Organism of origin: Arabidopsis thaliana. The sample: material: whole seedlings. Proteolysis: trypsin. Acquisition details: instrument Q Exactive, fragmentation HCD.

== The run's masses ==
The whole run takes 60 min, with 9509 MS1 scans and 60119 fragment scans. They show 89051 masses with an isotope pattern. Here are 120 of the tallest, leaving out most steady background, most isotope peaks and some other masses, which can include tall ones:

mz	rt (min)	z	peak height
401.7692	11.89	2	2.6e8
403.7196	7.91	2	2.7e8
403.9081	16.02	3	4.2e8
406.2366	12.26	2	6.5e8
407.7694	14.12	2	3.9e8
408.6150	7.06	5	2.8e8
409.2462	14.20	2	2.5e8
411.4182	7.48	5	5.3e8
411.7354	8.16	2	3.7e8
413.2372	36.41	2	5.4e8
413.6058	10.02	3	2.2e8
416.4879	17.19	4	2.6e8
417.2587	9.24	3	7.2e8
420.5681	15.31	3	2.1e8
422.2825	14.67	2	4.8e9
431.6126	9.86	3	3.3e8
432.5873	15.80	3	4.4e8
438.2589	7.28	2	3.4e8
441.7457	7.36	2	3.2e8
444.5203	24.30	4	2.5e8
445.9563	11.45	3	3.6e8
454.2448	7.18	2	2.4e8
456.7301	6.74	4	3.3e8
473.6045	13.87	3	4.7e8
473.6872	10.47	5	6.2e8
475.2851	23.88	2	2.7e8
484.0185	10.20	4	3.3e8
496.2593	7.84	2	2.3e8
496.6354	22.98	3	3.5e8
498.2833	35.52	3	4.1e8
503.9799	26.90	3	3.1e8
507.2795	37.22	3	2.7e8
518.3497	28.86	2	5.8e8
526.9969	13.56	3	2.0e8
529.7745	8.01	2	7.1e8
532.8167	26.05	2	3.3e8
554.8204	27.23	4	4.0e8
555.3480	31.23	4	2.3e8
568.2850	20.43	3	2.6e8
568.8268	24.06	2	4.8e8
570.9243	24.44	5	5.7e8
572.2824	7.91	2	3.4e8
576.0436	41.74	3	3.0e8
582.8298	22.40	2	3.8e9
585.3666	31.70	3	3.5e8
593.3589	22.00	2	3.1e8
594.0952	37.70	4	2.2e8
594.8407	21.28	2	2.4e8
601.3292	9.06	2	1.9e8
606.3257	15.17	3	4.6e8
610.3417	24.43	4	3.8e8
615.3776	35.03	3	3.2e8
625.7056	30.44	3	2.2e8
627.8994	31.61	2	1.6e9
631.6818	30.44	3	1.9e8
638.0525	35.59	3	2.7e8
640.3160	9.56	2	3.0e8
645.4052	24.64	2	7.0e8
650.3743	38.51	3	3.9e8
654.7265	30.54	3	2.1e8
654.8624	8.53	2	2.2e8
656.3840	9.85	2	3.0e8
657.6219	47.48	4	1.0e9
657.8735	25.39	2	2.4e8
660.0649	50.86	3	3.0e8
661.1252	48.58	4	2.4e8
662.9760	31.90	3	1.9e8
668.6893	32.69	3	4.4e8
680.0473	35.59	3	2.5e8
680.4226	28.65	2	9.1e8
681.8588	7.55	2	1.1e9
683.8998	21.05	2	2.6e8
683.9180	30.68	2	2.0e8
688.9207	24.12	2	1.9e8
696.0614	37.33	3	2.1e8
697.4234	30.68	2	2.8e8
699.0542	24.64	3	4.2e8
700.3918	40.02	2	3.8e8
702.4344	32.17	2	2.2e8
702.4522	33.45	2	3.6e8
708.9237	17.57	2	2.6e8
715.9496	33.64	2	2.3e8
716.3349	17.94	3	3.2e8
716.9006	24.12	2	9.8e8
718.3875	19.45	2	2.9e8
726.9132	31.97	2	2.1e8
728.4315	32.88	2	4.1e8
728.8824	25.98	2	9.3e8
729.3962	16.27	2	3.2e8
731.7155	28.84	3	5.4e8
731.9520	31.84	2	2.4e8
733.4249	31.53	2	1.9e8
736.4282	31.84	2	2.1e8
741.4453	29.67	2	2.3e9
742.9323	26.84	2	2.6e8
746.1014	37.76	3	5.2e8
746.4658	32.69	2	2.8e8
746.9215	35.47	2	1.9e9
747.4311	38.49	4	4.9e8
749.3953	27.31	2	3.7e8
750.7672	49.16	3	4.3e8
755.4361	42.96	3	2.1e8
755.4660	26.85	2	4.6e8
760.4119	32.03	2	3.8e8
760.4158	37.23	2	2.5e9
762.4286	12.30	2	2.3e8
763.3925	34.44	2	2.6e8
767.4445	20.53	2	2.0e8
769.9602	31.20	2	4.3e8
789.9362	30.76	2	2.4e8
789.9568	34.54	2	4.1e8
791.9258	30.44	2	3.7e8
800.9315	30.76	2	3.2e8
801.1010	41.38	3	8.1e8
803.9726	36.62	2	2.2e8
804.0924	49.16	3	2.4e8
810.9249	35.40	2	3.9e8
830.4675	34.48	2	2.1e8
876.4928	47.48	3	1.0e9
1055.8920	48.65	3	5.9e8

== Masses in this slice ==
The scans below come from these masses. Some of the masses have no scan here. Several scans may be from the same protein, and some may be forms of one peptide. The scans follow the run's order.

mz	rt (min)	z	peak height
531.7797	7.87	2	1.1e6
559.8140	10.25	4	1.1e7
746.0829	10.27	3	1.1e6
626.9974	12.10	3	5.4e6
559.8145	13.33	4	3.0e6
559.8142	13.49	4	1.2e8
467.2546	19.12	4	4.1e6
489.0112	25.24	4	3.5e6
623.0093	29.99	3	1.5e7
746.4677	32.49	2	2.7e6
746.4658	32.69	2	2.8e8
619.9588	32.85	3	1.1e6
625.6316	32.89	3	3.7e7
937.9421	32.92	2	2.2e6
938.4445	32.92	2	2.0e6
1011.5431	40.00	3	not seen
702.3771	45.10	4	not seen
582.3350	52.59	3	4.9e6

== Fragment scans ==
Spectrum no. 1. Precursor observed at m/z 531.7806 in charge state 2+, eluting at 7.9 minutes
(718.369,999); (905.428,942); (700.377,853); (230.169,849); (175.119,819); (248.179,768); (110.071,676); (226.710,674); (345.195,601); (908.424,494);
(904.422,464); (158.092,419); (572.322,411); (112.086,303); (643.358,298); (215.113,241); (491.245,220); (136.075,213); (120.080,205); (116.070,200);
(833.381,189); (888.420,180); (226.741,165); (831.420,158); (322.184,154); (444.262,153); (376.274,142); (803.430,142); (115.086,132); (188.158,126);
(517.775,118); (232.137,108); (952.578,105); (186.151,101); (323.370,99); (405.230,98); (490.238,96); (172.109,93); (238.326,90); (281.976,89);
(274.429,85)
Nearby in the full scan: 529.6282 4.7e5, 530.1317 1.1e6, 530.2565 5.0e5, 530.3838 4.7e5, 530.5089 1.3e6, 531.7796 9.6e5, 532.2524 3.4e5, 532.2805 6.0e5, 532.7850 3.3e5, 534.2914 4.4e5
Proposed peptides: {"(tmt)-DVQAGMGR": "confident, 99%"}
Peaks accounted for: 112.086 [imm. R-NH3]; 158.092 [y(1)-NH3]; 175.119 [y(1)]; 215.113 [y(2)-NH3]; 230.169 [cleaved tag]; 232.137 [y(2)]; 345.195 [b(1)]; 444.262 [b(2)]; 491.245 [y(5)]; 572.322 [b(3)]; 643.358 [b(4)]; 700.377 [b(5)]; 718.369 [y(7)]; 803.430 [a(6)]; 831.420 [b(6)]

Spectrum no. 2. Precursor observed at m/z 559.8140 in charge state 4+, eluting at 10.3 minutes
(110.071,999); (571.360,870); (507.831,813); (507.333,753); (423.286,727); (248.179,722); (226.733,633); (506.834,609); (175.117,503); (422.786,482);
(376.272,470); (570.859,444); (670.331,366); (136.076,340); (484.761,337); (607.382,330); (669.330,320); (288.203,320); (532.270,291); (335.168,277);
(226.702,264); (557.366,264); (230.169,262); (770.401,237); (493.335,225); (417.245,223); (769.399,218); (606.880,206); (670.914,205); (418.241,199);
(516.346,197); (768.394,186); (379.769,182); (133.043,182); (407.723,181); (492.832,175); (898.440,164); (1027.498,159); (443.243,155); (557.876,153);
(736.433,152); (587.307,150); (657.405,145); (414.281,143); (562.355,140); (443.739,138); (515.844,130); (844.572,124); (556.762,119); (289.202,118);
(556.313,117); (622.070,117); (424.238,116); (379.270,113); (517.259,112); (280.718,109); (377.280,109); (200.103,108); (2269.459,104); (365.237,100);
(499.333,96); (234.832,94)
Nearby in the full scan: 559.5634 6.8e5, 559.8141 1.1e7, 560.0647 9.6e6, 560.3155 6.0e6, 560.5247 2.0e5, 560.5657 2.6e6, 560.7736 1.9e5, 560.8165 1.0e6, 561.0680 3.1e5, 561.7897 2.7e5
Proposed peptides: {"(tmt)-K(tmt)VASPAQAQEVHDELR": "confident, 99%"}
Peaks accounted for: 110.071 [imm. H]; 175.117 [y(1)]; 230.169 [cleaved tag]; 288.203 [y(2)]; 289.202 [y(2) isotope]; 335.168 [y(5)²⁺]; 379.270 [b(3)²⁺]; 417.245 [y(3)]; 422.786 [b(4)²⁺]; 506.834 [b(6)²⁺]; 507.333 [b(6)²⁺ isotope]; 507.831 [b(6)²⁺ 2nd isotope]; 532.270 [y(4)]; 570.859 [b(7)²⁺]; 669.330 [y(5)]; 768.394 [y(6)]; 844.572 [b(4)]

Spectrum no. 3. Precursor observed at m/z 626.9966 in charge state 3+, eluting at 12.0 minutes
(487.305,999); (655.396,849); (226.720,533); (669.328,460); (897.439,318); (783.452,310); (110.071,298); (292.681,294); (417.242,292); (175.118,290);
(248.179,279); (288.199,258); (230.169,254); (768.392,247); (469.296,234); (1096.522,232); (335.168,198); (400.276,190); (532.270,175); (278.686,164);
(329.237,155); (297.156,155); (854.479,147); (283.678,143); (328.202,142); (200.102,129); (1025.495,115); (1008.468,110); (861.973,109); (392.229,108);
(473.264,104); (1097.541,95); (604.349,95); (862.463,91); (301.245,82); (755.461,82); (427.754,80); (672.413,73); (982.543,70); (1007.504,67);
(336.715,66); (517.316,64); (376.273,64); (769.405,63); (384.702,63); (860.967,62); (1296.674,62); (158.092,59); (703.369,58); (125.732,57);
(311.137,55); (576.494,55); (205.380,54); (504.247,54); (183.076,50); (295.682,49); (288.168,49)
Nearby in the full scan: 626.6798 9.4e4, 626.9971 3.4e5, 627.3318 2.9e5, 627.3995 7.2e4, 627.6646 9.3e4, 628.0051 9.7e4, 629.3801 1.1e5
Relative to scan 2, this peptide measures about 357.26 Da lighter. Shared peaks include that scan's y(1), y(2), y(3), y(4), y(5), y(5)²⁺ and y(6). Shifted by that mass: that scan's b(4) to 487.305 (b(3) here).
Proposed peptides: {"(tmt)-VASPAQAQEVHDELR": "confident, 99%"}
Peaks accounted for: 110.071 [imm. H]; 158.092 [y(1)-NH3]; 175.118 [y(1)]; 200.102 [AQ internal]; 230.169 [cleaved tag]; 288.199 [y(2)]; 297.156 [PAQ internal]; 301.245 [a(1)]; 329.237 [b(1)]; 335.168 [y(5)²⁺]; 384.702 [y(6)²⁺]; 400.276 [b(2)]; 417.242 [y(3)]; 469.296 [b(3)-H2O]; 487.305 [b(3)]; 504.247 [y(8)-H2O²⁺]; 532.270 [y(4)]; 655.396 [b(5)]; 669.328 [y(5)]; 755.461 [a(6)]; 768.392 [y(6)]; 769.405 [y(6) isotope]; 783.452 [b(6)]; 854.479 [b(7)]; 897.439 [y(7)]; 982.543 [b(8)]; 1008.468 [y(8)-NH3]; 1025.495 [y(8)]; 1096.522 [y(9)]; 1097.541 [y(9) isotope]

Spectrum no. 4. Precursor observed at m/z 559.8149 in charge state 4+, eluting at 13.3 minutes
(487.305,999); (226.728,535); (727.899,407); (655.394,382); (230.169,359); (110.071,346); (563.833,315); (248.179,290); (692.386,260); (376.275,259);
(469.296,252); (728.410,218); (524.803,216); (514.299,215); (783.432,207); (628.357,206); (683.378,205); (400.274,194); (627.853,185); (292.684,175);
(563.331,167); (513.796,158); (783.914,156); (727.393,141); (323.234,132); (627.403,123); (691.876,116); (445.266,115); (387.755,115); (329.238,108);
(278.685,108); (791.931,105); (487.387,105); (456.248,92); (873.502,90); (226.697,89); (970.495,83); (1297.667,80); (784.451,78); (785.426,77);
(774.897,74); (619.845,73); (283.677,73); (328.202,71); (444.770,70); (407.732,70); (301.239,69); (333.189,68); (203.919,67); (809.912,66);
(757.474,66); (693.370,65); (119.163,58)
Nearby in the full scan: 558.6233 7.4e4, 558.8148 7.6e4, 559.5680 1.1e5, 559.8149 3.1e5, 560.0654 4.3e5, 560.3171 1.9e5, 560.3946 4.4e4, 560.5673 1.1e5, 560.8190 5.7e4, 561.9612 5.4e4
Relative to scan 3, this peptide measures about 357.26 Da heavier. Shared peaks include that scan's b(1), b(2), b(3) and b(5). Shifted by that mass, divided by the ion's charge: that scan's y(5)²⁺ to 513.796 (y(6)²⁺ here), y(6)²⁺ to 563.331 (y(7)²⁺ here).
Proposed peptides: {"(tmt)-VASPAQAQEVHDELRK(tmt)": "confident, 99%"}
Peaks accounted for: 110.071 [imm. H]; 230.169 [cleaved tag]; 301.239 [a(1)]; 323.234 [y(3)²⁺]; 329.238 [b(1)]; 376.275 [y(1)]; 387.755 [y(4)²⁺]; 400.274 [b(2)]; 445.266 [y(5)²⁺]; 469.296 [b(3)-H2O]; 487.305 [b(3)]; 513.796 [y(6)²⁺]; 563.331 [y(7)²⁺]; 627.403 [a(5)]; 627.853 [y(8)²⁺]; 628.357 [y(8)²⁺ isotope]; 655.394 [b(5)]; 691.876 [y(9)²⁺]; 727.393 [y(10)²⁺]; 757.474 [y(4)-NH3]

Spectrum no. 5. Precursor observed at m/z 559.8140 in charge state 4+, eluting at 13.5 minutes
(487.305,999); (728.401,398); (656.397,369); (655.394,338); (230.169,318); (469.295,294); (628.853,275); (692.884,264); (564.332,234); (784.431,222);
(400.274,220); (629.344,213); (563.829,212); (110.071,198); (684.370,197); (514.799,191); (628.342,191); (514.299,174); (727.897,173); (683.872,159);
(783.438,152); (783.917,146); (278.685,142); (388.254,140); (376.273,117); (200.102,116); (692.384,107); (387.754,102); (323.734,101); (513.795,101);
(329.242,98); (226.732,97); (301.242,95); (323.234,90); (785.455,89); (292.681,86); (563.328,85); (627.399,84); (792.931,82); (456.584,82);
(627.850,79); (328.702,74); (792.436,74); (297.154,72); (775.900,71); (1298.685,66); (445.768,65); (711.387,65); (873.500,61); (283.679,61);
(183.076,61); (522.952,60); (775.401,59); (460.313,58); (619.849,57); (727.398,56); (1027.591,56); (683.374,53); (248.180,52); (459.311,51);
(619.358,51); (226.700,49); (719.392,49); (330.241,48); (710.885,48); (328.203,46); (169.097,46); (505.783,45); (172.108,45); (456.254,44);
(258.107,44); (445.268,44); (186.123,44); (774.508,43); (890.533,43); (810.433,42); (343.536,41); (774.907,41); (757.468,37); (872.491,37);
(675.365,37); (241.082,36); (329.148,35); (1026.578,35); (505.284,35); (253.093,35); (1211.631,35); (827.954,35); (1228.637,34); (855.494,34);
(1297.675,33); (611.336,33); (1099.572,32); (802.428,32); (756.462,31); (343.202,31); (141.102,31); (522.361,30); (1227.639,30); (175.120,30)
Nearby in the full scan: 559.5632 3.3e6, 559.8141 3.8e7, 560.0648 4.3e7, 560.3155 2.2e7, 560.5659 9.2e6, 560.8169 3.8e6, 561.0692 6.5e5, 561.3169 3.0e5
The same precursor as scan 4 and at about the same time. The peaks in common include that scan's y(1), y(3)²⁺, y(4)²⁺, y(5)²⁺, y(6)²⁺, y(7)²⁺, y(8)²⁺ and y(10)²⁺.
Proposed peptides: {"(tmt)-VASPAQAQEVHDELRK(tmt)": "confident, 99%"}
Peaks accounted for: 110.071 [imm. H]; 230.169 [cleaved tag]; 297.154 [PAQ internal]; 301.242 [a(1)]; 323.234 [y(3)²⁺]; 329.148 [AQE internal]; 329.242 [b(1)]; 330.241 [b(1) isotope]; 376.273 [y(1)]; 387.754 [y(4)²⁺]; 400.274 [b(2)]; 445.268 [y(5)²⁺]; 459.311 [a(3)]; 469.295 [b(3)-H2O]; 487.305 [b(3)]; 505.284 [y(6)-NH3²⁺]; 513.795 [y(6)²⁺]; 563.328 [y(7)²⁺]; 627.399 [a(5)]; 627.850 [y(8)²⁺]; 655.394 [b(5)]; 683.374 [y(9)-NH3²⁺]; 727.398 [y(10)²⁺]; 757.468 [y(4)-NH3]; 774.508 [y(4)]; 872.491 [y(5)-NH3]; 1026.578 [y(6)]

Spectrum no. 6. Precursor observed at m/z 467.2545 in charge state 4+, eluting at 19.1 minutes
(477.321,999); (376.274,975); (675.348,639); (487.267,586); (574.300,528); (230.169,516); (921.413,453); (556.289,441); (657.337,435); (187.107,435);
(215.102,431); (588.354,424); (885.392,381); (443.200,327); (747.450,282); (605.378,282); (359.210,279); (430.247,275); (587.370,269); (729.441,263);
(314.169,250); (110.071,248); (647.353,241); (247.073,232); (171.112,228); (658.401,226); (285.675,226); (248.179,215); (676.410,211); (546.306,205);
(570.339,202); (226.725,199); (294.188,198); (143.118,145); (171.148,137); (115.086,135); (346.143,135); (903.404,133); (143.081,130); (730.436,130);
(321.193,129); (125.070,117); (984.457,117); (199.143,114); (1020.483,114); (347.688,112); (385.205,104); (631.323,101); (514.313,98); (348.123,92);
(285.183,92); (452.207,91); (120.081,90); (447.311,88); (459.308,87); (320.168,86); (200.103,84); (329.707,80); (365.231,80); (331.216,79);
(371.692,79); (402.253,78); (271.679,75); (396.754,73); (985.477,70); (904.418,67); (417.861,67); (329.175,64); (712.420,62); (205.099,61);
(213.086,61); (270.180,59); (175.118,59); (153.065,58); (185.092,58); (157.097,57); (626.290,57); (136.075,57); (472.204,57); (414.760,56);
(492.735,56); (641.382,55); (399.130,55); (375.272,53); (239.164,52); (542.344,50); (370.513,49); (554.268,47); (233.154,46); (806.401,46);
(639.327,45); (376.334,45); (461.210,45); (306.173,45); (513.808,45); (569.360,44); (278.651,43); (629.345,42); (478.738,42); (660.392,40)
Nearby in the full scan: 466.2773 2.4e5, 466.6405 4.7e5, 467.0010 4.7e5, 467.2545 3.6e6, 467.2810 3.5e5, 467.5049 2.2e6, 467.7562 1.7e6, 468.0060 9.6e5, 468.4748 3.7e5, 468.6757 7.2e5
Proposed peptides: {"(tmt)-EAGSTMDVVAAQTK(tmt)": "confident, 99%"}
Peaks accounted for: 115.086 [AA-CO internal]; 143.081 [AA internal]; 143.118 [VA-CO internal]; 171.112 [VA internal]; 171.148 [VV-CO internal]; 187.107 [DV-CO internal]; 199.143 [VV internal]; 200.103 [AQ internal]; 215.102 [DV internal]; 230.169 [cleaved tag]; 239.164 [y(2)²⁺]; 247.073 [MD internal]; 270.180 [VVA internal]; 294.188 [y(3)-H2O²⁺]; 314.169 [DVV internal]; 329.707 [y(4)-H2O²⁺]; 331.216 [a(1)]; 346.143 [MDV internal]; 348.123 [TMD internal]; 359.210 [b(1)]; 376.274 [y(1)]; 385.205 [DVVA internal]; 402.253 [a(2)]; 414.760 [y(6)-H2O²⁺]; 430.247 [b(2)]; 459.308 [y(2)-H2O]; 477.321 [y(2)]; 487.267 [b(3)]; 546.306 [a(4)]; 556.289 [b(4)-H2O]; 574.300 [b(4)]; 587.370 [y(3)-H2O]; 588.354 [y(3)-NH3]; 605.378 [y(3)]; 647.353 [a(5)]; 657.337 [b(5)-H2O]; 658.401 [y(4)-H2O]; 675.348 [b(5)]; 676.410 [y(4)]; 729.441 [y(5)-H2O]; 730.436 [y(5)-H2O isotope]; 747.450 [y(5)]; 903.404 [b(7)-H2O]; 904.418 [b(7)-H2O isotope]; 921.413 [b(7)]; 1020.483 [b(8)]

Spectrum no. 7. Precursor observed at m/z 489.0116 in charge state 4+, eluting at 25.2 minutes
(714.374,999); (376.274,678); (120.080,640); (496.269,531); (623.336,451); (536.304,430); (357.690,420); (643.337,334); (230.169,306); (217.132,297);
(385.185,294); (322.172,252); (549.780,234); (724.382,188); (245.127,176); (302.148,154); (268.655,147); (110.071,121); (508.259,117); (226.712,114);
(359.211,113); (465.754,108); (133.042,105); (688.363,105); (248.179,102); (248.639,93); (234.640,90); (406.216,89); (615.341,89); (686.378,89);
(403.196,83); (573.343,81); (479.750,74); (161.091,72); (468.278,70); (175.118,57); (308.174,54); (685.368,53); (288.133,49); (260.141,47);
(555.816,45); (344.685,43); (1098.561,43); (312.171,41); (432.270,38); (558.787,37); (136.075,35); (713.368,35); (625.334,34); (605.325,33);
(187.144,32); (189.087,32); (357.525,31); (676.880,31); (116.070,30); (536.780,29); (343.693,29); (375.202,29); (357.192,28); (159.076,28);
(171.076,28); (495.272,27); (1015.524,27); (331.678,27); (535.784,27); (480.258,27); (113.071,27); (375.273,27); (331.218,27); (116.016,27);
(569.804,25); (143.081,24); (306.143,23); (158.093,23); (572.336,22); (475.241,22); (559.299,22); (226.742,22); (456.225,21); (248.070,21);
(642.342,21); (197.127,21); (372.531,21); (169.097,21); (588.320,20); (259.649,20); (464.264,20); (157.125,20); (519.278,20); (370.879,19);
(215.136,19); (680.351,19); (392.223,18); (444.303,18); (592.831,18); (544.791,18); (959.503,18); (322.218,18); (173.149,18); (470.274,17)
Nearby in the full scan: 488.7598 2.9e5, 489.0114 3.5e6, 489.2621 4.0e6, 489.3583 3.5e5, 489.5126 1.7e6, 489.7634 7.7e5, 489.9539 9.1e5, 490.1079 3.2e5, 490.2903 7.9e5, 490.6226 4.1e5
Proposed peptides: {"(tmt)-EHFAPFGTITSC(cam)K(tmt)": "confident, 99%"}
Peaks accounted for: 110.071 [imm. H]; 120.080 [imm. F]; 133.042 [imm. C(cam)]; 159.076 [GT internal]; 161.091 [TS-CO internal]; 169.097 [AP internal]; 171.076 [TS-H2O internal]; 187.144 [TI-CO internal]; 189.087 [TS internal]; 197.127 [TI-H2O internal]; 215.136 [TI internal]; 217.132 [PF-CO internal]; 230.169 [cleaved tag]; 245.127 [PF internal]; 248.070 [SC(cam) internal]; 248.639 [b(2)²⁺]; 260.141 [y(2)-NH3²⁺]; 268.655 [y(2)²⁺]; 288.133 [FGT-H2O internal]; 302.148 [PFG internal]; 306.143 [FGT internal]; 312.171 [y(3)²⁺]; 322.172 [b(3)²⁺]; 331.218 [a(1)]; 357.690 [b(4)²⁺]; 359.211 [b(1)]; 376.274 [y(1)]; 403.196 [PFGT internal]; 406.216 [b(5)²⁺]; 468.278 [a(2)]; 479.750 [b(6)²⁺]; 480.258 [b(6)²⁺ isotope]; 496.269 [b(2)]; 508.259 [b(7)²⁺]; 519.278 [y(2)-NH3]; 536.304 [y(2)]; 549.780 [b(8)-H2O²⁺]; 558.787 [b(8)²⁺]; 605.325 [y(3)-H2O]; 623.336 [y(3)]; 643.337 [b(3)]; 686.378 [a(4)]; 714.374 [b(4)]; 724.382 [y(4)]; 1015.524 [b(7)]; 1098.561 [b(8)-H2O]

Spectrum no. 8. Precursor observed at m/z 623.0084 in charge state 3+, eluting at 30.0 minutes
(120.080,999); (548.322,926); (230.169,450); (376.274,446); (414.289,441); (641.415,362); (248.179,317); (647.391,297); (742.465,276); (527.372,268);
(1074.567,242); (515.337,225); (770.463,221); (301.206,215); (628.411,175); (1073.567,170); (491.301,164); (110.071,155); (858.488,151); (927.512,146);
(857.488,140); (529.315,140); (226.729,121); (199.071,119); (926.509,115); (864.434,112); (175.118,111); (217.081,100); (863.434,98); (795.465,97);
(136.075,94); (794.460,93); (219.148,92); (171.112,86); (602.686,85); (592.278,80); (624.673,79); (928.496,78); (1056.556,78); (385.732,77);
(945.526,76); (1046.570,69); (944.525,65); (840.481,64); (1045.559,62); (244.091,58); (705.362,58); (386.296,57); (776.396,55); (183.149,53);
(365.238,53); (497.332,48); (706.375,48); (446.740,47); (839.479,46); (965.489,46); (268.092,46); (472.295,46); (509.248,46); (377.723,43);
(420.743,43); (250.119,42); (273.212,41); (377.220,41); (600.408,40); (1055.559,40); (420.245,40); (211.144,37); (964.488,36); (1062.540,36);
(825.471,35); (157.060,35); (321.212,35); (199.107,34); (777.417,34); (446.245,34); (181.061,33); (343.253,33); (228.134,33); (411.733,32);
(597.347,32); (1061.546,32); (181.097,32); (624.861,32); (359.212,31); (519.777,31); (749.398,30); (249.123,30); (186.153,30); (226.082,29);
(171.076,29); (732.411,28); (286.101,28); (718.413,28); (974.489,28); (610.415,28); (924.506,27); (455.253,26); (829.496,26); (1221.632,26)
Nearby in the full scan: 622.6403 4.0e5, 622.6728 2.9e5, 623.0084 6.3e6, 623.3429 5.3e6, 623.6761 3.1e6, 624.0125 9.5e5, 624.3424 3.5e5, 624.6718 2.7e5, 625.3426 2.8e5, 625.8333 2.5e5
Proposed peptides: {"(tmt)-AILNESSEFVGDK(tmt)": "confident, 99%"}
Peaks accounted for: 120.080 [imm. F]; 199.071 [ES-H2O internal]; 217.081 [ES internal]; 226.082 [NE-H2O internal]; 228.134 [LN internal]; 230.169 [cleaved tag]; 244.091 [NE internal]; 273.212 [a(1)]; 301.206 [b(1)]; 376.274 [y(1)]; 386.296 [a(2)]; 414.289 [b(2)]; 491.301 [y(2)]; 527.372 [b(3)]; 548.322 [y(3)]; 641.415 [b(4)]; 647.391 [y(4)]; 742.465 [a(5)]; 770.463 [b(5)]; 794.460 [y(5)]; 829.496 [a(6)]; 839.479 [b(6)-H2O]; 857.488 [b(6)]; 858.488 [b(6) isotope]; 926.509 [b(7)-H2O]; 944.525 [b(7)]; 945.526 [b(7) isotope]; 1045.559 [a(8)]; 1046.570 [a(8) isotope]; 1055.559 [b(8)-H2O]; 1073.567 [b(8)]

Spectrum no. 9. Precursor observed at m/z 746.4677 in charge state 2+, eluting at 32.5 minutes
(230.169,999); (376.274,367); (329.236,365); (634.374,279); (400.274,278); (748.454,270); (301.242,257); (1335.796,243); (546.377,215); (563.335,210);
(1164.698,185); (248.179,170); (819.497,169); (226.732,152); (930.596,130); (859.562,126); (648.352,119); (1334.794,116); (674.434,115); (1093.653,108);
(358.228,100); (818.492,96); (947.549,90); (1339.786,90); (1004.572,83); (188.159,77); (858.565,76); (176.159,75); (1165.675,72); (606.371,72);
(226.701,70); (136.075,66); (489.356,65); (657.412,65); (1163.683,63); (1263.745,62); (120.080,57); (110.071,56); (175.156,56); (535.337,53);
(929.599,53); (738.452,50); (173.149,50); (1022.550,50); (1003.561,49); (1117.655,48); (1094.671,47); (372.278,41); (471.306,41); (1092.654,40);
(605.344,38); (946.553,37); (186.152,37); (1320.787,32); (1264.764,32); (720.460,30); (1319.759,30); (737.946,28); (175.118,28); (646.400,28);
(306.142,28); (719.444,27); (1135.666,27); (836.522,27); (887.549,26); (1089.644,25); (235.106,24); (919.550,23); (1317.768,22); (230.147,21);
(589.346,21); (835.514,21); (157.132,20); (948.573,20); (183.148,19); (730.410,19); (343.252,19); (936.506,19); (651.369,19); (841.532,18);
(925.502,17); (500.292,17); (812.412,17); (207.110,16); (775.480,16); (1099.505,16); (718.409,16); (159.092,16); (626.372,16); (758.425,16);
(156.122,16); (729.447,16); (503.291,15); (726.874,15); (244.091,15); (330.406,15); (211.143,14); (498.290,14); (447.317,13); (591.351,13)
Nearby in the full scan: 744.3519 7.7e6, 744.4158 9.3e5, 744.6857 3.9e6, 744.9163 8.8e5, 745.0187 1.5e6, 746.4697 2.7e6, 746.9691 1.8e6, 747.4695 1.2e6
Proposed peptides: {"(tmt)-VAYALAQGLK(tmt)": "confident, 99%"}
Peaks accounted for: 136.075 [imm. Y]; 230.169 [cleaved tag]; 301.242 [a(1)]; 306.142 [AYA internal]; 329.236 [b(1)]; 372.278 [a(2)]; 376.274 [y(1)]; 400.274 [b(2)]; 489.356 [y(2)]; 535.337 [a(3)]; 546.377 [y(3)]; 563.335 [b(3)]; 606.371 [a(4)]; 634.374 [b(4)]; 657.412 [y(4)-NH3]; 674.434 [y(4)]; 729.447 [b(5)-H2O]; 737.946 [precursor-NH3²⁺]; 738.452 [precursor-NH3²⁺ isotope]; 818.492 [b(6)]; 841.532 [y(6)-NH3]; 929.599 [y(7)]; 946.553 [b(7)]; 1003.561 [b(8)]; 1092.654 [y(8)]; 1163.683 [y(9)]

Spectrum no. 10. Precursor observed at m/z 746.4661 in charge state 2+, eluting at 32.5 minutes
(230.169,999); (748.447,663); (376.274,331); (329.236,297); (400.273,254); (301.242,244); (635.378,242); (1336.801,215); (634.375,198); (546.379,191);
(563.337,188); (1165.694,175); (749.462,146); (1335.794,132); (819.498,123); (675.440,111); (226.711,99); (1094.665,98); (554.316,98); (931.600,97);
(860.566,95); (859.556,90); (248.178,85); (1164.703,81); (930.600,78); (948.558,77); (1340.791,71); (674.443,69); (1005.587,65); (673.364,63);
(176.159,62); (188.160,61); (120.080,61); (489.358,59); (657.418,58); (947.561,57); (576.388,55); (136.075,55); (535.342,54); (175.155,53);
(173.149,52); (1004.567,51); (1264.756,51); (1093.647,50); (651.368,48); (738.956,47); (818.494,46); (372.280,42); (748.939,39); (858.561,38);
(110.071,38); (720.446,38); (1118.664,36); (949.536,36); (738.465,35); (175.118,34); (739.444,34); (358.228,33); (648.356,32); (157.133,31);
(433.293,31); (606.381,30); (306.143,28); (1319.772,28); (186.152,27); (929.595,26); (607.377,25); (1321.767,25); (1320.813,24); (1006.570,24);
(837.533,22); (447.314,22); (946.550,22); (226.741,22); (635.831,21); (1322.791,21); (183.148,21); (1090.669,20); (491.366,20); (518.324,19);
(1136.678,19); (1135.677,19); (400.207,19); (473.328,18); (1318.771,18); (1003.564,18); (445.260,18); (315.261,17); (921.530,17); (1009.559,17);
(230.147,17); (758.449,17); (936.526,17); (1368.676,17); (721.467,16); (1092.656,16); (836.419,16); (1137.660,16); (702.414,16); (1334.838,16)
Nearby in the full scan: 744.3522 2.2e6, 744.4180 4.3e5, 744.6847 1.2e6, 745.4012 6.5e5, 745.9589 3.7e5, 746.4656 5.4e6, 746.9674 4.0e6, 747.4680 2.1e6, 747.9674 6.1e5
The same precursor as scan 9 and at about the same time. The peaks in common include that scan's b(7), b(8), y(1), y(2), y(3), y(4), y(7) and y(8).
Proposed peptides: {"(tmt)-VAYALAQGLK(tmt)": "confident, 99%"}
Peaks accounted for: 136.075 [imm. Y]; 230.169 [cleaved tag]; 301.242 [a(1)]; 306.143 [AYA internal]; 329.236 [b(1)]; 372.280 [a(2)]; 376.274 [y(1)]; 400.273 [b(2)]; 489.358 [y(2)]; 535.342 [a(3)]; 546.379 [y(3)]; 563.337 [b(3)]; 606.381 [a(4)]; 634.375 [b(4)]; 674.443 [y(4)]; 818.494 [b(6)]; 858.561 [y(6)]; 929.595 [y(7)]; 946.550 [b(7)]; 1003.564 [b(8)]; 1092.656 [y(8)]

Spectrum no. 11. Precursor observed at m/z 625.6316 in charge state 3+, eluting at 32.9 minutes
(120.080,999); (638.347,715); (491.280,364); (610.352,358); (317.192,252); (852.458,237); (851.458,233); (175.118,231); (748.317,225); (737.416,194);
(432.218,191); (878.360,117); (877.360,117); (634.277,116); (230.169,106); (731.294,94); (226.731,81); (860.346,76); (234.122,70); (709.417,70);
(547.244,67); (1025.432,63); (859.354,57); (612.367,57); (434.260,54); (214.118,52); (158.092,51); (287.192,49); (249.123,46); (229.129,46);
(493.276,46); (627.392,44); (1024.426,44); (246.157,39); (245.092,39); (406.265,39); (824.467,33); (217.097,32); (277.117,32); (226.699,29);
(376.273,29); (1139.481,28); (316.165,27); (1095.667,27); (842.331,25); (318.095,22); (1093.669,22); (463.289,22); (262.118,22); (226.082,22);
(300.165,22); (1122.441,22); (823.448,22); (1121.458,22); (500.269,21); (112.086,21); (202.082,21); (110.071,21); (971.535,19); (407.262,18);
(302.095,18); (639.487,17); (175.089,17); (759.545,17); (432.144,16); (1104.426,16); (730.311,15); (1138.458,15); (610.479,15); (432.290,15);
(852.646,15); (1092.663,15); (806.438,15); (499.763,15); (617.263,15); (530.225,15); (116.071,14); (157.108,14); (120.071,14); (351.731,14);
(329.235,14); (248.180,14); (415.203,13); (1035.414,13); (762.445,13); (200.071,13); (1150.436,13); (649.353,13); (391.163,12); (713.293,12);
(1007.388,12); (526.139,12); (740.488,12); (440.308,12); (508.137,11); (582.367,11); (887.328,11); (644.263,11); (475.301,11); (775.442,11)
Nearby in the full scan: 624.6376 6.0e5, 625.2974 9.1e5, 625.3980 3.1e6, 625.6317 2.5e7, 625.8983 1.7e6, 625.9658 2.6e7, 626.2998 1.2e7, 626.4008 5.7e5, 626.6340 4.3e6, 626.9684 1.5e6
Proposed peptides: {"(tmt)-GFGFVNFENSDDAAR": "confident, 99%"}
Peaks accounted for: 112.086 [imm. R-NH3]; 120.080 [imm. F]; 157.108 [y(1)-H2O]; 158.092 [y(1)-NH3]; 175.118 [y(1)]; 202.082 [NS internal]; 214.118 [VN internal]; 229.129 [y(2)-NH3]; 230.169 [cleaved tag]; 234.122 [NF-CO internal]; 246.157 [y(2)]; 249.123 [FE-CO internal]; 262.118 [NF internal]; 277.117 [FE internal]; 287.192 [b(1)]; 300.165 [y(3)-NH3]; 302.095 [DDA internal]; 317.192 [y(3)]; 318.095 [SDD internal]; 391.163 [NFE internal]; 406.265 [a(2)]; 407.262 [a(2) isotope]; 432.218 [y(4)]; 434.260 [b(2)]; 463.289 [a(3)]; 491.280 [b(3)]; 547.244 [y(5)]; 610.352 [a(4)]; 634.277 [y(6)]; 638.347 [b(4)]; 709.417 [a(5)]; 730.311 [y(7)-H2O]; 731.294 [y(7)-NH3]; 737.416 [b(5)]; 748.317 [y(7)]; 851.458 [b(6)]; 852.458 [b(6) isotope]; 859.354 [y(8)-H2O]; 877.360 [y(8)]; 878.360 [y(8) isotope]; 1024.426 [y(9)]

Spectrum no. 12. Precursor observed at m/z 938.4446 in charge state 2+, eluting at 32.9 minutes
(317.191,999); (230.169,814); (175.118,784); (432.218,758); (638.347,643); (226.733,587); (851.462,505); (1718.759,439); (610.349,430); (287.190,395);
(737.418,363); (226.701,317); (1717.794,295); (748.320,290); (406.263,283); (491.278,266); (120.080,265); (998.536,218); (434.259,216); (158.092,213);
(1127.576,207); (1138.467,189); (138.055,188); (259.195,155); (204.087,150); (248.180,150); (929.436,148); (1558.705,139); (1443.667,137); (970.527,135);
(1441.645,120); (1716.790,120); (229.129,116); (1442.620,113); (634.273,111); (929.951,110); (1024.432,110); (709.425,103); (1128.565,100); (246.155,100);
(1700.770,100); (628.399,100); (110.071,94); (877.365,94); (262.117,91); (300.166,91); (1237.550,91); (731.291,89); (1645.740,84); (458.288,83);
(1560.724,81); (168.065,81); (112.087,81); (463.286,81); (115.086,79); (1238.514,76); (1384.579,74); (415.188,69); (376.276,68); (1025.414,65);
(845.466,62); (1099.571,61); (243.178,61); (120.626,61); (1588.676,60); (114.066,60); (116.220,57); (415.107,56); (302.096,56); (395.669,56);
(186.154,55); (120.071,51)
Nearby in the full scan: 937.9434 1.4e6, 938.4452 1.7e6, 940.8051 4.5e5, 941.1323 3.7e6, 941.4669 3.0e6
Proposed peptides: {"(tmt)-GFGFVNFENSDDAAR with an M+1 precursor": "confident, 99%"}
Peaks accounted for: 112.087 [imm. R-NH3]; 120.080 [imm. F]; 158.092 [y(1)-NH3]; 175.118 [y(1)]; 229.129 [y(2)-NH3]; 230.169 [cleaved tag]; 246.155 [y(2)]; 259.195 [a(1)]; 262.117 [NF internal]; 287.190 [b(1)]; 300.166 [y(3)-NH3]; 302.096 [DDA internal]; 317.191 [y(3)]; 406.263 [a(2)]; 415.188 [y(4)-NH3]; 432.218 [y(4)]; 434.259 [b(2)]; 463.286 [a(3)]; 491.278 [b(3)]; 610.349 [a(4)]; 634.273 [y(6)]; 638.347 [b(4)]; 709.425 [a(5)]; 731.291 [y(7)-NH3]; 737.418 [b(5)]; 748.320 [y(7)]; 851.462 [b(6)]; 877.365 [y(8)]; 929.436 [precursor-NH3²⁺]; 929.951 [precursor-NH3²⁺ isotope]; 970.527 [a(7)]; 998.536 [b(7)]; 1024.432 [y(9)]; 1099.571 [a(8)]; 1127.576 [b(8)]; 1128.565 [b(8) isotope]; 1138.467 [y(10)]; 1237.550 [y(11)]; 1384.579 [y(12)]; 1441.645 [y(13)]; 1443.667 [b(11)]; 1558.705 [b(12)]; 1588.676 [y(14)]; 1700.770 [b(14)]

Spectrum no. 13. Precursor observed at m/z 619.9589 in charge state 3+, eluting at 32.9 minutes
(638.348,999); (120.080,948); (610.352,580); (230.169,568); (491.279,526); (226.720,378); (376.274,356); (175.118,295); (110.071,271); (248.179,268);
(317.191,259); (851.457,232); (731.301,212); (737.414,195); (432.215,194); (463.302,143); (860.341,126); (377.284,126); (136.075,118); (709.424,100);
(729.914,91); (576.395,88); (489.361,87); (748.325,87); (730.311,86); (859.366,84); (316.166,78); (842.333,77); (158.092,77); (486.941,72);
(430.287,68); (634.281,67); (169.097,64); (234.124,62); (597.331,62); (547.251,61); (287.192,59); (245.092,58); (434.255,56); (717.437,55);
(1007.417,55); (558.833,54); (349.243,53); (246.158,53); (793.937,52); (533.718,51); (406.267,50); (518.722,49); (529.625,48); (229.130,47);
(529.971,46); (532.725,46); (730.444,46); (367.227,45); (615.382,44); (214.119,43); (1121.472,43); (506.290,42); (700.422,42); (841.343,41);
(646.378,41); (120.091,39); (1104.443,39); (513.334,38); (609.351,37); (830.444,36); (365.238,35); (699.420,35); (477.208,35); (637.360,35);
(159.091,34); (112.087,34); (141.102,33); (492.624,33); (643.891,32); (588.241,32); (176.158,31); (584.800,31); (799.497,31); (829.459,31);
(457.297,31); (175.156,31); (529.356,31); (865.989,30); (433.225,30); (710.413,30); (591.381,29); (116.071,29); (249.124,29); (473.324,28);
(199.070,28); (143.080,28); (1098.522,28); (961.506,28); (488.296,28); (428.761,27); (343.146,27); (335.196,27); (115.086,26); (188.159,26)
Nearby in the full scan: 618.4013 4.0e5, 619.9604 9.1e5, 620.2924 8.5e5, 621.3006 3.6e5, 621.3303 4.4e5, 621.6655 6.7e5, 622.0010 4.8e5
Proposed peptides: {"(tmt)-GFGFVNFEN(-nh3)SDDAAR": "doubtful, 30%"}
Peaks accounted for: 112.087 [imm. R-NH3]; 115.086 [AA-CO internal]; 120.080 [imm. F]; 143.080 [AA internal]; 158.092 [y(1)-NH3]; 175.118 [y(1)]; 214.119 [VN internal]; 229.130 [y(2)-NH3]; 230.169 [cleaved tag]; 246.158 [y(2)]; 287.192 [b(1)]; 317.191 [y(3)]; 406.267 [a(2)]; 432.215 [y(4)]; 433.225 [y(4) isotope]; 434.255 [b(2)]; 463.302 [a(3)]; 491.279 [b(3)]; 547.251 [y(5)]; 610.352 [a(4)]; 634.281 [y(6)]; 638.348 [b(4)]; 709.424 [a(5)]; 731.301 [y(7)]; 737.414 [b(5)]; 842.333 [y(8)-H2O]; 851.457 [b(6)]; 860.341 [y(8)]; 1007.417 [y(9)]; 1104.443 [y(10)-NH3]; 1121.472 [y(10)]

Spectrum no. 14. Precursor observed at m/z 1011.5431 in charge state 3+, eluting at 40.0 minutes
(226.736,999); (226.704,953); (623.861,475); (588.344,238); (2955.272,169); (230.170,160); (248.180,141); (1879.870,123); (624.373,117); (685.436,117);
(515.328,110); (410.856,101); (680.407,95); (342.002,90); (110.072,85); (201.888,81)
Proposed peptides: {"(tmt)-K(tmt)MELSQAIVNMEQGGSADGLLQVR": "tentative, 60%"}
Peaks accounted for: 230.170 [cleaved tag]; 515.328 [y(4)]; 588.344 [b(6)²⁺]; 623.861 [b(7)²⁺]; 680.407 [b(8)²⁺]; 685.436 [y(6)]

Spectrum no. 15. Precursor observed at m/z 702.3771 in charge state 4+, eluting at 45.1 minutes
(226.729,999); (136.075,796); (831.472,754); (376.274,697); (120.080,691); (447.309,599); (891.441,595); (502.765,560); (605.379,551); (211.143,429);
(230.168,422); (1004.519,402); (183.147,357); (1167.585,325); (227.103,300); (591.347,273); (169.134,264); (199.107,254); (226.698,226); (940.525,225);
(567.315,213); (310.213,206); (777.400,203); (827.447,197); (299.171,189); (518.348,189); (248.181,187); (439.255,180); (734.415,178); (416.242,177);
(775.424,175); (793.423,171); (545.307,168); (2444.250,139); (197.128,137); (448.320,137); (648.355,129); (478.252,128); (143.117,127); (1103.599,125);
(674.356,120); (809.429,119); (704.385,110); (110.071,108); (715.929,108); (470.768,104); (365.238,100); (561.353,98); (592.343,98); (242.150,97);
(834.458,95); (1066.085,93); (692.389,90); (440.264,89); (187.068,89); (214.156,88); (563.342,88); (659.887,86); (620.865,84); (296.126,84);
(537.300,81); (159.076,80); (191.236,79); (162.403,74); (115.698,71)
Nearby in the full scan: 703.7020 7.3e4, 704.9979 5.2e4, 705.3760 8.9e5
Proposed peptides: {"(tmt)-TM(ox)LGENLYPLVEQLEPESAAK(tmt)": "confident, 99%"}
Peaks accounted for: 136.075 [imm. Y]; 159.076 [SA internal]; 183.147 [PL-CO internal]; 187.068 [GE internal]; 199.107 [EP-CO internal]; 211.143 [PL internal]; 214.156 [QL-CO internal]; 227.103 [EP internal]; 230.168 [cleaved tag]; 242.150 [QL internal]; 310.213 [PLV internal]; 376.274 [y(1)]; 416.242 [y(6)²⁺]; 439.255 [PLVE internal]; 440.264 [PLVE internal isotope]; 447.309 [y(2)]; 448.320 [y(2) isotope]; 478.252 [b(2)]; 518.348 [y(3)]; 537.300 [y(8)²⁺]; 563.342 [a(3)]; 567.315 [PLVEQ internal]; 605.379 [y(4)]; 648.355 [b(4)]; 734.415 [y(5)]; 777.400 [b(5)]; 827.447 [b(6)-CH4SO]; 831.472 [y(6)]; 891.441 [b(6)]; 940.525 [b(7)-CH4SO]; 1004.519 [b(7)]; 1103.599 [b(8)-CH4SO]; 1167.585 [b(8)]

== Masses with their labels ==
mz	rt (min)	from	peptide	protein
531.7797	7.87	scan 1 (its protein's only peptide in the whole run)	(tmt)-DVQAGMGR	MLN51 (rests on one peptide)
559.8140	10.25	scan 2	(tmt)-K(tmt)VASPAQAQEVHDELR	CTIMC
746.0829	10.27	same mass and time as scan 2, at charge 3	(tmt)-K(tmt)VASPAQAQEVHDELR	CTIMC
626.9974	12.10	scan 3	(tmt)-VASPAQAQEVHDELR	CTIMC
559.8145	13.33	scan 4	(tmt)-VASPAQAQEVHDELRK(tmt)	CTIMC
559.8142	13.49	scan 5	(tmt)-VASPAQAQEVHDELRK(tmt)	CTIMC
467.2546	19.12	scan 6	(tmt)-EAGSTMDVVAAQTK(tmt)	CTIMC
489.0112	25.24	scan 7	(tmt)-EHFAPFGTITSC(cam)K(tmt)	PAB8
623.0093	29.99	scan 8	(tmt)-AILNESSEFVGDK(tmt)	CTIMC
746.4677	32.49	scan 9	(tmt)-VAYALAQGLK(tmt)	CTIMC
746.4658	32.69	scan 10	(tmt)-VAYALAQGLK(tmt)	CTIMC
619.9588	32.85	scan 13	(tmt)-GFGFVNFEN(-nh3)SDDAAR (only a guess)	PAB8, if the peptide is right
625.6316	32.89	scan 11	(tmt)-GFGFVNFENSDDAAR	PAB8
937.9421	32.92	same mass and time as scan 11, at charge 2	(tmt)-GFGFVNFENSDDAAR	PAB8
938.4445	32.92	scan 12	(tmt)-GFGFVNFENSDDAAR with an M+1 precursor	PAB8
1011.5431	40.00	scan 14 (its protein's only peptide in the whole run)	(tmt)-K(tmt)MELSQAIVNMEQGGSADGLLQVR (uncertain)	ATEH1, if the peptide is right (rests on one peptide)
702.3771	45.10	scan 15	(tmt)-TM(ox)LGENLYPLVEQLEPESAAK(tmt)	PAB8
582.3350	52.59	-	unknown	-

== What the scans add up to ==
- Scans 2, 3, 4, 5, 6, 8, 9 and 10: 6 peptides of Triosephosphate isomerase, cytosolic (CTIMC, P48491). These scans cover residues 101-123, 136-149 and 175-191 of its 254 residues.
- Scans 7, 11, 12 and 15: 3 peptides of Polyadenylate-binding protein 8 (PAB8, Q9FXA2). These scans cover residues 265-279, 345-357 and 591-611 of its 671 residues. Scan 13 may belong here too.